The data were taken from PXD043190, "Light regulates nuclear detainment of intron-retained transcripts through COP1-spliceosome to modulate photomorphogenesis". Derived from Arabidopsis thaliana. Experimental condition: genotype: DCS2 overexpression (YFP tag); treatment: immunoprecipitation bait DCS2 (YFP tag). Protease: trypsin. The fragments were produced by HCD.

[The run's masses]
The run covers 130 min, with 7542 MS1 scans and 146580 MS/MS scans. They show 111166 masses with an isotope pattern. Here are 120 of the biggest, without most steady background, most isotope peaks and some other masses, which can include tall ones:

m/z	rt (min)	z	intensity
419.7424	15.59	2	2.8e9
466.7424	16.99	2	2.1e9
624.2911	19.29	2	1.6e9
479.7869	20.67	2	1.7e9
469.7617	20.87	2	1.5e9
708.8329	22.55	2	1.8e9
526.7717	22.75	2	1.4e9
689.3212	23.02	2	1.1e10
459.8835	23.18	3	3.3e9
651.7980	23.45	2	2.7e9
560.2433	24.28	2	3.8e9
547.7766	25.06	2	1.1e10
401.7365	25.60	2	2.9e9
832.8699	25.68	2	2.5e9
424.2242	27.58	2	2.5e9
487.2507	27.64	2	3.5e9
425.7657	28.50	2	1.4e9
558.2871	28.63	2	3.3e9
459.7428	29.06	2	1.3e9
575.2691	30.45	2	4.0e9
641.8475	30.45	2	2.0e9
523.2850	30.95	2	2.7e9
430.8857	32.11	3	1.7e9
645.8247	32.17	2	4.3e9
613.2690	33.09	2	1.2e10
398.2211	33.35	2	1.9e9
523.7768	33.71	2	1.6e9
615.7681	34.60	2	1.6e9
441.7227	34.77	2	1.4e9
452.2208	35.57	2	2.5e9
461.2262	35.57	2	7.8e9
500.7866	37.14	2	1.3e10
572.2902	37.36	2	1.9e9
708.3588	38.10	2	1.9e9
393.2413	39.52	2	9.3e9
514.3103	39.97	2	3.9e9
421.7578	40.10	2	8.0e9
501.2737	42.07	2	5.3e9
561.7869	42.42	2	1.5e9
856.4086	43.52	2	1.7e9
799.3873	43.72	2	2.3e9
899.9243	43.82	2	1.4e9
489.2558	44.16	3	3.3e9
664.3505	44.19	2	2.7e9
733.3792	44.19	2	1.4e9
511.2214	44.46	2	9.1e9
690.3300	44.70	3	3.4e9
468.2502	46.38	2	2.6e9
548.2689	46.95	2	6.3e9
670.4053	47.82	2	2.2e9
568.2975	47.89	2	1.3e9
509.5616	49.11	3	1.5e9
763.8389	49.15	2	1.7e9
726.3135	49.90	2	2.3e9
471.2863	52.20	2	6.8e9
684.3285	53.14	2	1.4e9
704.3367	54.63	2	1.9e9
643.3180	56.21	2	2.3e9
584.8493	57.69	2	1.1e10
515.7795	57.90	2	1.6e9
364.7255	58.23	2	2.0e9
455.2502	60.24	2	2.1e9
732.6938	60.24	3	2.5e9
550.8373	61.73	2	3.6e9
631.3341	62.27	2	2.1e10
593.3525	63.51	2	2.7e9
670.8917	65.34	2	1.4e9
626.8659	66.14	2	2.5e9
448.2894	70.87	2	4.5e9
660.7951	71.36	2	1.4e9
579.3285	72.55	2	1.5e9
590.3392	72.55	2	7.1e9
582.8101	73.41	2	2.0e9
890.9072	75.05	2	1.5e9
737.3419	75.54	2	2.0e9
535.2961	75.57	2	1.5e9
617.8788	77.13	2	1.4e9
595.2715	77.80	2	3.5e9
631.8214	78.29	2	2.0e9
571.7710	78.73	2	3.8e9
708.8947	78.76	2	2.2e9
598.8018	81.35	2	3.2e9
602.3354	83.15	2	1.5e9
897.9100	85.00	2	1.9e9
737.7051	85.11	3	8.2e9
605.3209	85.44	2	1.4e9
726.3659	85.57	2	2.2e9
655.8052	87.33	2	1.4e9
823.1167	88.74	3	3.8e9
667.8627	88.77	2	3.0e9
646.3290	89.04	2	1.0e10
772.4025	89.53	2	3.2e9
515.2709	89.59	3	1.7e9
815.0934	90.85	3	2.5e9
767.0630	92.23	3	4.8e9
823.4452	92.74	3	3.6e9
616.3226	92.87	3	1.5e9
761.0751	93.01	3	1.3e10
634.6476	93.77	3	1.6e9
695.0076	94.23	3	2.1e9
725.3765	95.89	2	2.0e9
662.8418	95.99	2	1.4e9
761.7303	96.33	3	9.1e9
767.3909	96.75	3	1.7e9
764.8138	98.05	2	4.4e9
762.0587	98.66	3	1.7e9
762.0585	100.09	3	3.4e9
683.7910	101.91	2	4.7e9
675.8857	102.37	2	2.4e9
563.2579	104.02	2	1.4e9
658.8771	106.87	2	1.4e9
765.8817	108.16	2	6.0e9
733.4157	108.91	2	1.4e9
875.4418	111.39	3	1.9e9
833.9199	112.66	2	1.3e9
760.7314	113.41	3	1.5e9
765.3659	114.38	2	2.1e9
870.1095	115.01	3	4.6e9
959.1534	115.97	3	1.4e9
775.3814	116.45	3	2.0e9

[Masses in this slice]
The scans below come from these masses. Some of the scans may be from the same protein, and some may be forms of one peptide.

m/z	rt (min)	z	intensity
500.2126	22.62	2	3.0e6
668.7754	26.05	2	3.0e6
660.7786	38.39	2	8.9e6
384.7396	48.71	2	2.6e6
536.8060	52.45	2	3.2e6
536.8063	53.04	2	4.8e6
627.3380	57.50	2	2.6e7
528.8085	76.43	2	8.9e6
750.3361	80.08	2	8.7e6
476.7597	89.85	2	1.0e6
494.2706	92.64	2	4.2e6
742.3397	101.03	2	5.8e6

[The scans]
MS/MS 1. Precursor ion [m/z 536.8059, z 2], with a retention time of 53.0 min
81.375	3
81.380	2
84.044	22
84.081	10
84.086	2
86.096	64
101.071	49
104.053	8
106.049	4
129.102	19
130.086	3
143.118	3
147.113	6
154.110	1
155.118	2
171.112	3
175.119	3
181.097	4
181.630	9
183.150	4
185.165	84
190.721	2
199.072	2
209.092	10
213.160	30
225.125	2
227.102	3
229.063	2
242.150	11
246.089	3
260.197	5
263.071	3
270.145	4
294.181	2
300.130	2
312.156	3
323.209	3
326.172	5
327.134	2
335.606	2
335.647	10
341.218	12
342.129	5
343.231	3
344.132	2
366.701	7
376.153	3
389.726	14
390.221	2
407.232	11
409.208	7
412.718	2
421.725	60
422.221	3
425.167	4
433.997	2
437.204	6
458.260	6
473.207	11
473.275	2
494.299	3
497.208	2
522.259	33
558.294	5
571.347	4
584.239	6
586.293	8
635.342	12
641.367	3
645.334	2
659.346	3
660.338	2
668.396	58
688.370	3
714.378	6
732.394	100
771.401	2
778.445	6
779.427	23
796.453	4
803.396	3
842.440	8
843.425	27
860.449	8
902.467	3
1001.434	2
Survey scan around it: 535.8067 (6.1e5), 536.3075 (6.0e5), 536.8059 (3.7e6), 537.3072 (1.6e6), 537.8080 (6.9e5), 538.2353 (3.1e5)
Ions assigned:
147.11,y1
260.20,y2
407.23,y3
522.26,y4
635.34,y5
732.39,y6
366.70,y6^2
860.45,y7
213.16,b2
341.22,b3
129.10,y1-H2O
130.09,y1-NH3
343.23,y3-CH4SO
458.26,y4-CH4SO
571.35,y5-CH4SO
668.40,y6-CH4SO
714.38,y6-H2O
796.45,y7-CH4SO
842.44,y7-H2O
843.43,y7-NH3
421.73,y7-H2O^2
422.22,y7-NH3^2
323.21,b3-H2O
185.17,a2
242.15,int(IQ)
263.07,int(DM[+15.9949])
326.17,int(PID)
376.15,int(IDM[+15.9949])
473.21,int(PIDM[+15.9949])
586.29,int(PIDM[+15.9949]I)
84.04,immonium Q-NH3
84.08,immonium K-NH3
86.10,immonium L/I
101.07,immonium Q
104.05,immonium M
Call: VIQPIDM[+15.9949]IK
Confidence: 99%
Source protein: Mitochondrial dicarboxylate/tricarboxylate transporter DTC (DTC, Q9C5M0)

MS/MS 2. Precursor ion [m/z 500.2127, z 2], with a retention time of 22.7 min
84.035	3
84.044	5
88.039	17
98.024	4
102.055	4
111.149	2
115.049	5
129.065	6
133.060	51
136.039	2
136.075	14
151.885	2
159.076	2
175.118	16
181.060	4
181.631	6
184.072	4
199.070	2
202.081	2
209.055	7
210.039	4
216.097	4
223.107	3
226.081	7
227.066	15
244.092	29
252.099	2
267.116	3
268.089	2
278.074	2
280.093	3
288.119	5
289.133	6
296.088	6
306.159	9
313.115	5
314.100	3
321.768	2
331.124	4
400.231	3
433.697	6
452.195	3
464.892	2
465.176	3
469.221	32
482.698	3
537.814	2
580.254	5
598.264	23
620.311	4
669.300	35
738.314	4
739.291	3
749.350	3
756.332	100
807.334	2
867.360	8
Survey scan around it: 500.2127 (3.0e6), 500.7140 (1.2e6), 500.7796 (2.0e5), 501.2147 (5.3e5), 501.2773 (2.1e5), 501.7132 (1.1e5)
Ions assigned:
175.12,y1
306.16,y2
469.22,y3
598.26,y4
669.30,y5
756.33,y6
244.09,b2
331.12,b3
289.13,y2-NH3
452.20,y3-NH3
580.25,y4-H2O
738.31,y6-H2O
867.36,y7-NH3
433.70,y7-H2O^2
226.08,b2-H2O
227.07,b2-NH3
313.12,b3-H2O
314.10,b3-NH3
88.04,a1
216.10,a2
159.08,int(SA)
288.12,int(SAE)
84.04,immonium E-H2O
102.06,immonium E
136.08,immonium Y
Call: DQSAEYMR
Confidence: 99%
Source protein: Mitochondrial dicarboxylate/tricarboxylate transporter DTC (DTC, Q9C5M0)

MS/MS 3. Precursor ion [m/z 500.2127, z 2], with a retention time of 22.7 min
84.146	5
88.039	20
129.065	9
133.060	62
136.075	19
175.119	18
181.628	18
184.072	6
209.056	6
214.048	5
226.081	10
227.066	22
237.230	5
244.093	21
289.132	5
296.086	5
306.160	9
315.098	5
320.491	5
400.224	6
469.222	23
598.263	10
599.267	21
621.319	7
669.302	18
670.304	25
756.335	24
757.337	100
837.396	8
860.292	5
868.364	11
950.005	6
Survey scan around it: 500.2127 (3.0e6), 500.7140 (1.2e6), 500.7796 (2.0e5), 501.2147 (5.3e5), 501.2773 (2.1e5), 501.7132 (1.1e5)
Same precursor as scan 2 and at about the same time. Shared peaks include that scan's b2, y1, y2, y3, y4, y5 and y6.
Ions assigned:
175.12,y1
306.16,y2
469.22,y3
598.26,y4
669.30,y5
756.34,y6
244.09,b2
289.13,y2-NH3
226.08,b2-H2O
227.07,b2-NH3
88.04,a1
136.08,immonium Y
Call: DQSAEYMR
Confidence: 99%
Source protein: Mitochondrial dicarboxylate/tricarboxylate transporter DTC (DTC, Q9C5M0)

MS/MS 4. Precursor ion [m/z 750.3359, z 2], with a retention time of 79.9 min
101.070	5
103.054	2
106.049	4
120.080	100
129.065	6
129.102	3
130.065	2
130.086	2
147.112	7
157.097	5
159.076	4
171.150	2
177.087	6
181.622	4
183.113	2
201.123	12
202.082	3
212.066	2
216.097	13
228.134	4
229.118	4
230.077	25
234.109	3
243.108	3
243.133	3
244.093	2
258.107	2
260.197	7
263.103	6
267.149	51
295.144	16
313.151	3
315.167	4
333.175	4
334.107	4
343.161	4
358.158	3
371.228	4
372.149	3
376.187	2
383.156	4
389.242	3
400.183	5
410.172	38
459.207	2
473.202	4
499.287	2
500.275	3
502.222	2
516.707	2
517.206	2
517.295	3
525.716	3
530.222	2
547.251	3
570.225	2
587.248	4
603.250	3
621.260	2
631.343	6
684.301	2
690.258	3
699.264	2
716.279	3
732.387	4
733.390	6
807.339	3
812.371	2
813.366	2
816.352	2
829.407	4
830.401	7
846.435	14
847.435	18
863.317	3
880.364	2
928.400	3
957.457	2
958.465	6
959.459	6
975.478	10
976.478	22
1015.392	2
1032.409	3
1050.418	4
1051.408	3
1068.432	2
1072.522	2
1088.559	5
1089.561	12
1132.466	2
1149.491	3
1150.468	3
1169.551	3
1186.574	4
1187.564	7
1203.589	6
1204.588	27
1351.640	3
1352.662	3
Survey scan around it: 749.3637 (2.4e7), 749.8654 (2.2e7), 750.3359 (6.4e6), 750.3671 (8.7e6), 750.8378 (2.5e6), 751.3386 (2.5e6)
Ions assigned:
106.05,y1
177.09,y2
234.11,y3
333.18,y4
230.08,b2
343.16,b3
400.18,b4
547.25,b5
1068.43,b10
159.08,y2-H2O
216.10,y3-H2O
212.07,b2-H2O
383.16,b4-NH3
530.22,b5-NH3
587.25,b6-NH3
716.28,b7-NH3
816.35,b8-CH4SO
863.32,b8-NH3
1050.42,b10-H2O
1051.41,b10-NH3
1149.49,b11-H2O
1150.47,b11-NH3
202.08,a2
315.17,a3
228.13,int(VGA)
334.11,int(GEM[+15.9949])
120.08,immonium F
Call: DNLGFGEM[+15.9949]STVVGAS
Confidence: 95%
Source protein: Mitochondrial dicarboxylate/tricarboxylate transporter DTC (DTC, Q9C5M0)

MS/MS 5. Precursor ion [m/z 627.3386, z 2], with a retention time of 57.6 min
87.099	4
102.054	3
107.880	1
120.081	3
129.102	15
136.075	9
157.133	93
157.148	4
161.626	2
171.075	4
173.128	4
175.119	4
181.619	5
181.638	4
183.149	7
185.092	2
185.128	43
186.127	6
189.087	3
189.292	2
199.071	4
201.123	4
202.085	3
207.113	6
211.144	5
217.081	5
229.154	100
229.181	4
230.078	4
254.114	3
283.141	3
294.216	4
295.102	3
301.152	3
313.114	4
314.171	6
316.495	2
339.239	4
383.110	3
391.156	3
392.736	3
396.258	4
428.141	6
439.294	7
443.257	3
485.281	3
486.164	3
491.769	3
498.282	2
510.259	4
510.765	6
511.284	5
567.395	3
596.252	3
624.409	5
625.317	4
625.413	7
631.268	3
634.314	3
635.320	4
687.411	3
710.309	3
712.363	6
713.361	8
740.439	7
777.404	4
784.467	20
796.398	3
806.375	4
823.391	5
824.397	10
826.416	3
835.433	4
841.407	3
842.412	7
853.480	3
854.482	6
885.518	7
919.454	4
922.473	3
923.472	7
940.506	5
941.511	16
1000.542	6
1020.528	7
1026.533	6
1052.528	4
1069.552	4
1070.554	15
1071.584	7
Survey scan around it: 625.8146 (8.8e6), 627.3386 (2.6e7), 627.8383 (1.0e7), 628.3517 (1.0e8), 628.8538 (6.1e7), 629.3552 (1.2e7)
Ions assigned:
229.15,y2
439.29,y4
624.41,y6
853.48,y8
940.51,y9
1069.55,y10
185.13,b2
314.17,b3
211.14,y2-H2O
1052.53,y10-NH3
157.13,a2
189.09,int(ES-CO)
199.07,int(ES-H2O)
217.08,int(ES)
230.08,int(ND)
301.15,int(DGK)
339.24,int(KPL)
396.26,int(GKPL)
102.05,immonium E
Call: AIESNDGKPLPL
Confidence: 99%
Source protein: Mitochondrial dicarboxylate/tricarboxylate transporter DTC (DTC, Q9C5M0)

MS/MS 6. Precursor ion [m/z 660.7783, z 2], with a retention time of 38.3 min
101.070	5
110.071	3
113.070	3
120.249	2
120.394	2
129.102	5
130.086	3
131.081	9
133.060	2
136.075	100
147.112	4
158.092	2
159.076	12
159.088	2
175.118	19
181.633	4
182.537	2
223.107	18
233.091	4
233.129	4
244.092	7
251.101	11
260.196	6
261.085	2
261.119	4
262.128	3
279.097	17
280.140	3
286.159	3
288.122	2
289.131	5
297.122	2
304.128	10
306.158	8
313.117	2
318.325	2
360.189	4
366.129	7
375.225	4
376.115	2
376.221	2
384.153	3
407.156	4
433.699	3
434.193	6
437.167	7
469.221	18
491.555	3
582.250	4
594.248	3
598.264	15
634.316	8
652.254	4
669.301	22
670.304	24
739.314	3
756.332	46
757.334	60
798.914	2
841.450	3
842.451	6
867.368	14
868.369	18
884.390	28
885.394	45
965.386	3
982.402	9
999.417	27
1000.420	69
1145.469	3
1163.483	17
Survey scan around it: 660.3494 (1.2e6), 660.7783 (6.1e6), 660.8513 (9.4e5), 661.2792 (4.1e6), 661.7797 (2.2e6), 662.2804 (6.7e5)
Compared with scan 2, this peptide measures about 321.13 Da heavier. Shared peaks include that scan's y1, y2, y3, y4, y5 and y6. Moved by the same mass: that scan's b3 to 652.25 (b6 here).
Ions assigned:
175.12,y1
306.16,y2
469.22,y3
598.26,y4
669.30,y5
756.33,y6
884.39,y7
999.42,y8
159.08,b2
437.17,b4
652.25,b6
158.09,y1-NH3
289.13,y2-NH3
867.37,y7-NH3
304.13,b3-H2O
131.08,a2
223.11,int(SY-CO)
233.09,int(SY-H2O)
244.09,int(DQ)
251.10,int(SY)
279.10,int(YD)
366.13,int(SYD)
407.16,int(YDQ)
101.07,immonium Q
136.08,immonium Y
Call: ASYDQSAEYMR
Confidence: 99%
Source protein: Mitochondrial dicarboxylate/tricarboxylate transporter DTC (DTC, Q9C5M0)

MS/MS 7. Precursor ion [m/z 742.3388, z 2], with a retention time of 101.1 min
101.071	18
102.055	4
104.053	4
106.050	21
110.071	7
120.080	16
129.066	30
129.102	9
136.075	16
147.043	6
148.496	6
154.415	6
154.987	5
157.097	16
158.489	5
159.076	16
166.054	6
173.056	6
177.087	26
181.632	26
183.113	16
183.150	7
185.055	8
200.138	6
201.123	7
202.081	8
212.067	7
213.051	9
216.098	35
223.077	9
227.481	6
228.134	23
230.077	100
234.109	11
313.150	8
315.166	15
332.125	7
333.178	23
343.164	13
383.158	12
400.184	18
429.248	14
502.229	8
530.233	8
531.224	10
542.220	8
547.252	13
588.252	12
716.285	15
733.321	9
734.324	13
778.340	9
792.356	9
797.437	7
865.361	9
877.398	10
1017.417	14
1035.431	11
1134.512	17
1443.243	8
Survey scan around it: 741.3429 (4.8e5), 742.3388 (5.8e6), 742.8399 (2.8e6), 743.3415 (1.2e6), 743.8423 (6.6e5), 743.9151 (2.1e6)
Relative to scan 4, this peptide measures about 15.99 Da lighter. Recurring here: scan 4's b2, b3, b4, b5, y1, y2, y3 and y4.
Ions assigned:
106.05,y1
177.09,y2
234.11,y3
333.18,y4
230.08,b2
343.16,b3
400.18,b4
547.25,b5
733.32,b7
159.08,y2-H2O
216.10,y3-H2O
212.07,b2-H2O
213.05,b2-NH3
383.16,b4-NH3
530.23,b5-NH3
716.29,b7-NH3
202.08,a2
315.17,a3
101.07,int(GA-CO)
129.07,int(GA)
129.10,int(VG-CO)
157.10,int(VG)
183.11,int(TV-H2O)
201.12,int(TV)
228.13,int(NL)
102.06,immonium E
104.05,immonium M
120.08,immonium F
Call: DNLGFGEMSTVVGAS
Confidence: 99%
Source protein: Mitochondrial dicarboxylate/tricarboxylate transporter DTC (DTC, Q9C5M0)

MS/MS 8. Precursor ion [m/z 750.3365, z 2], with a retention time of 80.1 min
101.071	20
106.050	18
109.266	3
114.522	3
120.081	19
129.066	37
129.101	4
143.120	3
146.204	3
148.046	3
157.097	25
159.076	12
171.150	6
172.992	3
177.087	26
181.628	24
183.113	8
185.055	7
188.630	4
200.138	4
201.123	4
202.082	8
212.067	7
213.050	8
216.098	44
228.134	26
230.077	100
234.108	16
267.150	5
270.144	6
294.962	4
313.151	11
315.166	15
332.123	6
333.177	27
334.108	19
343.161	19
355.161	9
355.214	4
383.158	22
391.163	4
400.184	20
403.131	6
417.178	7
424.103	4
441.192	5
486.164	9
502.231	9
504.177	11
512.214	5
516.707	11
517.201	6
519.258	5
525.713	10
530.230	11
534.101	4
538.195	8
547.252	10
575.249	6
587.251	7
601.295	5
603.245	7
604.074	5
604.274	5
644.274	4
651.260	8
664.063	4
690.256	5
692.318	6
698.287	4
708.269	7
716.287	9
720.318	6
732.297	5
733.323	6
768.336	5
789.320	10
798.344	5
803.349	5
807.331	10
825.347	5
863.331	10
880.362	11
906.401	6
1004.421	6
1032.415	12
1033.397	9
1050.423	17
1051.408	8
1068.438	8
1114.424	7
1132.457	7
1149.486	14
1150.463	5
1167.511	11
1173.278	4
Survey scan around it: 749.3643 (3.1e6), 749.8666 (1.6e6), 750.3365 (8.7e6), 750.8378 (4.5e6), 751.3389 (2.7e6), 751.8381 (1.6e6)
Same precursor as scan 4 and at about the same time. Recurring here: that scan's b3, b4, b5, b10, y1, y2, y3 and y4.
Ions assigned:
106.05,y1
177.09,y2
234.11,y3
333.18,y4
230.08,b2
343.16,b3
400.18,b4
547.25,b5
604.27,b6
733.32,b7
880.36,b8
1068.44,b10
1167.51,b11
159.08,y2-H2O
216.10,y3-H2O
212.07,b2-H2O
213.05,b2-NH3
383.16,b4-NH3
530.23,b5-NH3
587.25,b6-NH3
716.29,b7-NH3
863.33,b8-NH3
1050.42,b10-H2O
1051.41,b10-NH3
1149.49,b11-H2O
1150.46,b11-NH3
202.08,a2
315.17,a3
519.26,a5
101.07,int(GA-CO)
129.07,int(GA)
129.10,int(VG-CO)
157.10,int(VG)
183.11,int(TV-H2O)
200.14,int(NL-CO)
201.12,int(TV)
228.13,int(NL)
334.11,int(GEM[+15.9949])
391.16,int(GFGE)
120.08,immonium F
Call: DNLGFGEM[+15.9949]STVVGAS
Confidence: 98%
Source protein: Mitochondrial dicarboxylate/tricarboxylate transporter DTC (DTC, Q9C5M0)

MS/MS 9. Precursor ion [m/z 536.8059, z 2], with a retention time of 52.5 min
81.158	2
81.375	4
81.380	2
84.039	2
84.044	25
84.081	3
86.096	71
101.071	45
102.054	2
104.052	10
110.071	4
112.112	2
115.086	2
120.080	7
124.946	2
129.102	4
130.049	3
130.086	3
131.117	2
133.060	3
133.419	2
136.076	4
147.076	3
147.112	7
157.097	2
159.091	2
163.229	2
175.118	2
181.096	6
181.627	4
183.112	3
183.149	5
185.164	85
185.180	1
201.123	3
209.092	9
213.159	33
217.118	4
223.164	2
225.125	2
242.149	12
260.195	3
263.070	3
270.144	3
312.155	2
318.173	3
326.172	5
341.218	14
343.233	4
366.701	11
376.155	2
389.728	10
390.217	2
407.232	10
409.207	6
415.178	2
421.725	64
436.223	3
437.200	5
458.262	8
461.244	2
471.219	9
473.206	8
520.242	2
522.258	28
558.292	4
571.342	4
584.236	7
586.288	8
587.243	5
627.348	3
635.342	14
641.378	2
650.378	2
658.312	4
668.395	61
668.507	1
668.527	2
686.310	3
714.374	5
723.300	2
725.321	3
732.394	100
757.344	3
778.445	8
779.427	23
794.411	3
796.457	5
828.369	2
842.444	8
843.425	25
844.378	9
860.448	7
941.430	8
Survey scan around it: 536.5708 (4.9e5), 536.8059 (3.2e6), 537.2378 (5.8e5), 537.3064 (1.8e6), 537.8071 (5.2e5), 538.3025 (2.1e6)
The same precursor as scan 1 and at about the same time. Recurring here: scan 1's y1, y2, y3, y4, y5, y6, y6^2 and y7.
Ions assigned:
147.11,y1
260.20,y2
407.23,y3
522.26,y4
635.34,y5
318.17,y5^2
732.39,y6
366.70,y6^2
860.45,y7
213.16,b2
341.22,b3
129.10,y1-H2O
130.09,y1-NH3
343.23,y3-CH4SO
458.26,y4-CH4SO
571.34,y5-CH4SO
668.40,y6-CH4SO
796.46,y7-CH4SO
842.44,y7-H2O
843.43,y7-NH3
421.73,y7-H2O^2
185.16,a2
242.15,int(IQ)
263.07,int(DM[+15.9949])
326.17,int(PID)
376.16,int(IDM[+15.9949])
473.21,int(PIDM[+15.9949])
586.29,int(PIDM[+15.9949]I)
84.04,immonium Q-NH3
84.08,immonium K-NH3
86.10,immonium L/I
101.07,immonium Q
104.05,immonium M
Call: VIQPIDM[+15.9949]IK
Confidence: 99%
Source protein: Mitochondrial dicarboxylate/tricarboxylate transporter DTC (DTC, Q9C5M0)

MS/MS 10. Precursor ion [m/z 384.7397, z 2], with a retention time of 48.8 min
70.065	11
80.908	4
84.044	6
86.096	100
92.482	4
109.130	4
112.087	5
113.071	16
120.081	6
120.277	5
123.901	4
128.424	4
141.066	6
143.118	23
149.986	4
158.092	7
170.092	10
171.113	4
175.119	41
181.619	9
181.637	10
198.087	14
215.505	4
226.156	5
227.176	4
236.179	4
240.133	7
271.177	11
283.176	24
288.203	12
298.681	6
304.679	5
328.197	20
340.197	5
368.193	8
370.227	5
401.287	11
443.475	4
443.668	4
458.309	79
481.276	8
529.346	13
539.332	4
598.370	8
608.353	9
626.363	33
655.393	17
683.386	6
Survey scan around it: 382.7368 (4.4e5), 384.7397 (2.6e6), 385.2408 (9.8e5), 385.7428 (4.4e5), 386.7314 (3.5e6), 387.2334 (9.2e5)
Ions assigned:
175.12,y1
288.20,y2
401.29,y3
458.31,y4
529.35,y5
598.37,y6
171.11,b2
240.13,b3
368.19,b5
481.28,b6
158.09,y1-NH3
271.18,y2-NH3
143.12,a2
340.20,a5
113.07,int(S[-18.0106]A-CO)
141.07,int(S[-18.0106]A)
198.09,int(S[-18.0106]AG)
227.18,int(LL)
86.10,immonium L/I
112.09,immonium R-NH3
Call: GLS[-18.0106]AGLLR
Confidence: 90%
Source protein: Mitochondrial dicarboxylate/tricarboxylate transporter DTC (DTC, Q9C5M0)

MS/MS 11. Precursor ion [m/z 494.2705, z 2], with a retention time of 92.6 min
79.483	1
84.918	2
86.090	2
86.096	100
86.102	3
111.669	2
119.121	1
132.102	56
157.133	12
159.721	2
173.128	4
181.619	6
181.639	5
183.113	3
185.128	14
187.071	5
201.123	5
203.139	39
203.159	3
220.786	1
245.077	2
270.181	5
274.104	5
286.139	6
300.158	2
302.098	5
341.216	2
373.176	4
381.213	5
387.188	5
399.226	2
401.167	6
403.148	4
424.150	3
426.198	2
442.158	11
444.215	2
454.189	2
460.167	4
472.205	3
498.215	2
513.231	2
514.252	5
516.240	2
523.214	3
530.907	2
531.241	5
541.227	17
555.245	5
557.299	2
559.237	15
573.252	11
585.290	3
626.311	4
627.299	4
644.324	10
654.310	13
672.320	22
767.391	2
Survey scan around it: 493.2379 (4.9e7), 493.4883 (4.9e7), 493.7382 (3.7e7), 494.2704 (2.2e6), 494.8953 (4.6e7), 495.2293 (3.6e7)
Ions assigned:
132.10,y1
203.14,y2
201.12,b2
387.19,b4
573.25,b6
672.32,b7
185.13,y2-H2O
183.11,b2-H2O
498.22,b5-H2O
555.25,b6-H2O
654.31,b7-H2O
767.39,b8-H2O
173.13,a2
644.32,a7
187.07,int(AD)
245.08,int(DE)
270.18,int(GVL)
274.10,int(SAD)
286.14,int(EGV)
302.10,int(DEG)
341.22,int(GVLA)
399.23,int(EGVL)
401.17,int(DEGV)
403.15,int(SADE)
86.10,immonium L/I
Call: ISADEGVLAL
Confidence: 99%
Source protein: Mitochondrial dicarboxylate/tricarboxylate transporter DTC (DTC, Q9C5M0)

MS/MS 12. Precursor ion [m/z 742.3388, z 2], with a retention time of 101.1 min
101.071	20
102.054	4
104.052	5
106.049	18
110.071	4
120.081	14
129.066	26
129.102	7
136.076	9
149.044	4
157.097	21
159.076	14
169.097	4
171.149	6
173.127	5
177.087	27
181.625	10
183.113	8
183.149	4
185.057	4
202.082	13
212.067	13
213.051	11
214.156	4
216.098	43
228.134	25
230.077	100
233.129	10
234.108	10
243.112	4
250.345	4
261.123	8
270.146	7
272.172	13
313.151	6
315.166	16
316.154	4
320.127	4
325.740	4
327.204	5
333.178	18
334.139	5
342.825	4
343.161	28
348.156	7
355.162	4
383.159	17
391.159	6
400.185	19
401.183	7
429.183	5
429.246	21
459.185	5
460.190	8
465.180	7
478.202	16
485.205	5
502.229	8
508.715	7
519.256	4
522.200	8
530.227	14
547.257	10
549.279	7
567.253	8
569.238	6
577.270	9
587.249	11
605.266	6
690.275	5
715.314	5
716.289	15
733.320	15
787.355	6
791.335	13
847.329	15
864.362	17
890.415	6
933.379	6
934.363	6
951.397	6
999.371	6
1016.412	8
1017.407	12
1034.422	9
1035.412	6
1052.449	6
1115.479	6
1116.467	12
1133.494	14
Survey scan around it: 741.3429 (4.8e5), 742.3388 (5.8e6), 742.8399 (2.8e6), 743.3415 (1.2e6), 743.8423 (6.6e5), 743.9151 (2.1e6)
The same precursor as scan 7 and at about the same time. Recurring here: that scan's b3, b4, b5, b7, y1, y2, y3 and y4.
Ions assigned:
106.05,y1
177.09,y2
234.11,y3
333.18,y4
230.08,b2
343.16,b3
400.19,b4
547.26,b5
733.32,b7
864.36,b8
951.40,b9
1052.45,b10
159.08,y2-H2O
216.10,y3-H2O
212.07,b2-H2O
213.05,b2-NH3
383.16,b4-NH3
530.23,b5-NH3
587.25,b6-NH3
715.31,b7-H2O
716.29,b7-NH3
847.33,b8-NH3
933.38,b9-H2O
934.36,b9-NH3
1034.42,b10-H2O
1035.41,b10-NH3
1133.49,b11-H2O
202.08,a2
315.17,a3
519.26,a5
101.07,int(GA-CO)
129.07,int(GA)
129.10,int(VG-CO)
157.10,int(VG)
228.13,int(NL)
320.13,int(MST)
327.20,int(VVGA)
334.14,int(FGE)
465.18,int(FGEM)
102.05,immonium E
104.05,immonium M
120.08,immonium F
Call: DNLGFGEMSTVVGAS
Confidence: 98%
Source protein: Mitochondrial dicarboxylate/tricarboxylate transporter DTC (DTC, Q9C5M0)

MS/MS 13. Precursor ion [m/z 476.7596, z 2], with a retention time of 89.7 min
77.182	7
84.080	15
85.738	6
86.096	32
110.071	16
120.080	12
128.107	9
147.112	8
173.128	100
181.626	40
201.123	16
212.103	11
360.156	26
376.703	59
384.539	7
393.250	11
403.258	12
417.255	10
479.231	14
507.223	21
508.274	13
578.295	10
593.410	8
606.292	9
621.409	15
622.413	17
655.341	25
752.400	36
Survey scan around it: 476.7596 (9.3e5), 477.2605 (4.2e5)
Ions assigned:
147.11,y1
393.25,y3
508.27,y4
655.34,y5
752.40,y6
376.70,y6^2
201.12,b2
173.13,a2
360.16,int(PFD)
507.22,int(PFDF)
606.29,int(PFDFV)
84.08,immonium K-NH3
86.10,immonium L/I
120.08,immonium F
Call: SLPFDFVK
Confidence: 99%
Source protein: Mitochondrial dicarboxylate/tricarboxylate transporter DTC (DTC, Q9C5M0)

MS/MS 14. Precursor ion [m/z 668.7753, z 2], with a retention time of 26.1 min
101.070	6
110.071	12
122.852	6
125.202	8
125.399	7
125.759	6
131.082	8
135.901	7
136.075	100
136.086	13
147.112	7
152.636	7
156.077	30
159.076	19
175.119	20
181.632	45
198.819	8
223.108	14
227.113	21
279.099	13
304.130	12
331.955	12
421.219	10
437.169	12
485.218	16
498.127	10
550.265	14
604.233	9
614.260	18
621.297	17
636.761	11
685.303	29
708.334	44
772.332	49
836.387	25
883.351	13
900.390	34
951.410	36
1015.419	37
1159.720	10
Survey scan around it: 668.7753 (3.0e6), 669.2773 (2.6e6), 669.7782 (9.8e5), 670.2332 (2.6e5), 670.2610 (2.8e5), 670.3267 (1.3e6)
Compared with scan 6, the neutral mass is about 15.99 Da heavier. Shared peaks include scan 6's b2, b4 and y1. Shifted by that mass: scan 6's y3 to 485.22, y4 to 614.26, y5 to 685.30, y6 to 772.33, y7 to 900.39.
Ions assigned:
175.12,y1
485.22,y3
614.26,y4
685.30,y5
772.33,y6
900.39,y7
159.08,b2
437.17,b4
1015.42,b9
421.22,y3-CH4SO
550.27,y4-CH4SO
621.30,y5-CH4SO
708.33,y6-CH4SO
836.39,y7-CH4SO
883.35,y7-NH3
304.13,b3-H2O
131.08,a2
279.10,int(YD)
101.07,immonium Q
136.08,immonium Y
Call: ASYDQSAEYM[+15.9949]R
Confidence: 99%
Source protein: Mitochondrial dicarboxylate/tricarboxylate transporter DTC (DTC, Q9C5M0)

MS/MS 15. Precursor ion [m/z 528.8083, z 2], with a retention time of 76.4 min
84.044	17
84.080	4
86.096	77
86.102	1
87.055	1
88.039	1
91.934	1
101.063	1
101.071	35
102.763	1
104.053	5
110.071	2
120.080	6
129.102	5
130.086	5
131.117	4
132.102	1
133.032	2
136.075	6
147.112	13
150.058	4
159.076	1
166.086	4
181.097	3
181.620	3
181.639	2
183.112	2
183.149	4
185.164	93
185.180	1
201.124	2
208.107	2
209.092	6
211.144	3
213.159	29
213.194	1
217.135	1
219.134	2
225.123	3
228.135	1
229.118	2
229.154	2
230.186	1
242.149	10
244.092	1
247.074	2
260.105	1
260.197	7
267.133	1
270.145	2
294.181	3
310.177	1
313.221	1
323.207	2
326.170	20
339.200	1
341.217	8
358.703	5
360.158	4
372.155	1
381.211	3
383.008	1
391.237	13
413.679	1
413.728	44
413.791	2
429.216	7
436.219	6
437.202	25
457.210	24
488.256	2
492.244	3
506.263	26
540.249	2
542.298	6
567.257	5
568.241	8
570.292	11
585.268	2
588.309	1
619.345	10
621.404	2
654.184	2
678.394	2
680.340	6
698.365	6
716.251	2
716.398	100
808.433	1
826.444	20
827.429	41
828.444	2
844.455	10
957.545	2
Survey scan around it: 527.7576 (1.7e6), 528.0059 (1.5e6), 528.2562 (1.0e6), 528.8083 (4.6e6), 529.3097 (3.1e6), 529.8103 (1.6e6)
Against scan 1, this peptide measures about 16.00 Da lighter. Recurring here: scan 1's b2, b3, y1 and y2. Shifted by that mass, divided by the ion's charge: that scan's y3 to 391.24, y4 to 506.26, y5 to 619.35, y6 to 716.40, y6^2 to 358.70.
Ions assigned:
147.11,y1
260.20,y2
391.24,y3
506.26,y4
619.35,y5
310.18,y5^2
716.40,y6
358.70,y6^2
844.46,y7
957.55,y8
213.16,b2
341.22,b3
129.10,y1-H2O
130.09,y1-NH3
488.26,y4-H2O
826.44,y7-H2O
827.43,y7-NH3
413.73,y7-H2O^2
323.21,b3-H2O
185.16,a2
313.22,a3
183.15,int(PI-CO)
201.12,int(ID-CO)
211.14,int(PI)
229.12,int(ID)
242.15,int(IQ)
247.07,int(DM)
326.17,int(PID)
339.20,int(IQP)
360.16,int(IDM)
457.21,int(PIDM)
570.29,int(PIDMI)
84.04,immonium Q-NH3
84.08,immonium K-NH3
86.10,immonium L/I
88.04,immonium D
101.07,immonium Q
104.05,immonium M
Call: VIQPIDMIK
Confidence: 99%
Source protein: Mitochondrial dicarboxylate/tricarboxylate transporter DTC (DTC, Q9C5M0)

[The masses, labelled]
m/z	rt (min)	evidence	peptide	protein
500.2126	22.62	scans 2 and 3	DQSAEYMR	DTC
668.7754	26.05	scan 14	ASYDQSAEYM[+15.9949]R	DTC
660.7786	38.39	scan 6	ASYDQSAEYMR	DTC
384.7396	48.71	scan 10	GLS[-18.0106]AGLLR	DTC
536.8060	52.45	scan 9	VIQPIDM[+15.9949]IK	DTC
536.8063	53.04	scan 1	VIQPIDM[+15.9949]IK	DTC
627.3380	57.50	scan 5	AIESNDGKPLPL	DTC
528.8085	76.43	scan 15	VIQPIDMIK	DTC
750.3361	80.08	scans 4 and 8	DNLGFGEM[+15.9949]STVVGAS	DTC
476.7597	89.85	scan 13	SLPFDFVK	DTC
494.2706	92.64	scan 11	ISADEGVLAL	DTC
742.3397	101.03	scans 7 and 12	DNLGFGEMSTVVGAS	DTC

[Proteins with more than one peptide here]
- Scans 1, 2, 3, 4, 5, 6, 7, 8, 9, 10, 11, 12, 13, 14 and 15: 8 peptides of Mitochondrial dicarboxylate/tricarboxylate transporter DTC (DTC, Q9C5M0). These scans cover residues 31-39, 68-75, 94-105, 157-166, 186-211 and 222-229 of its 298 residues.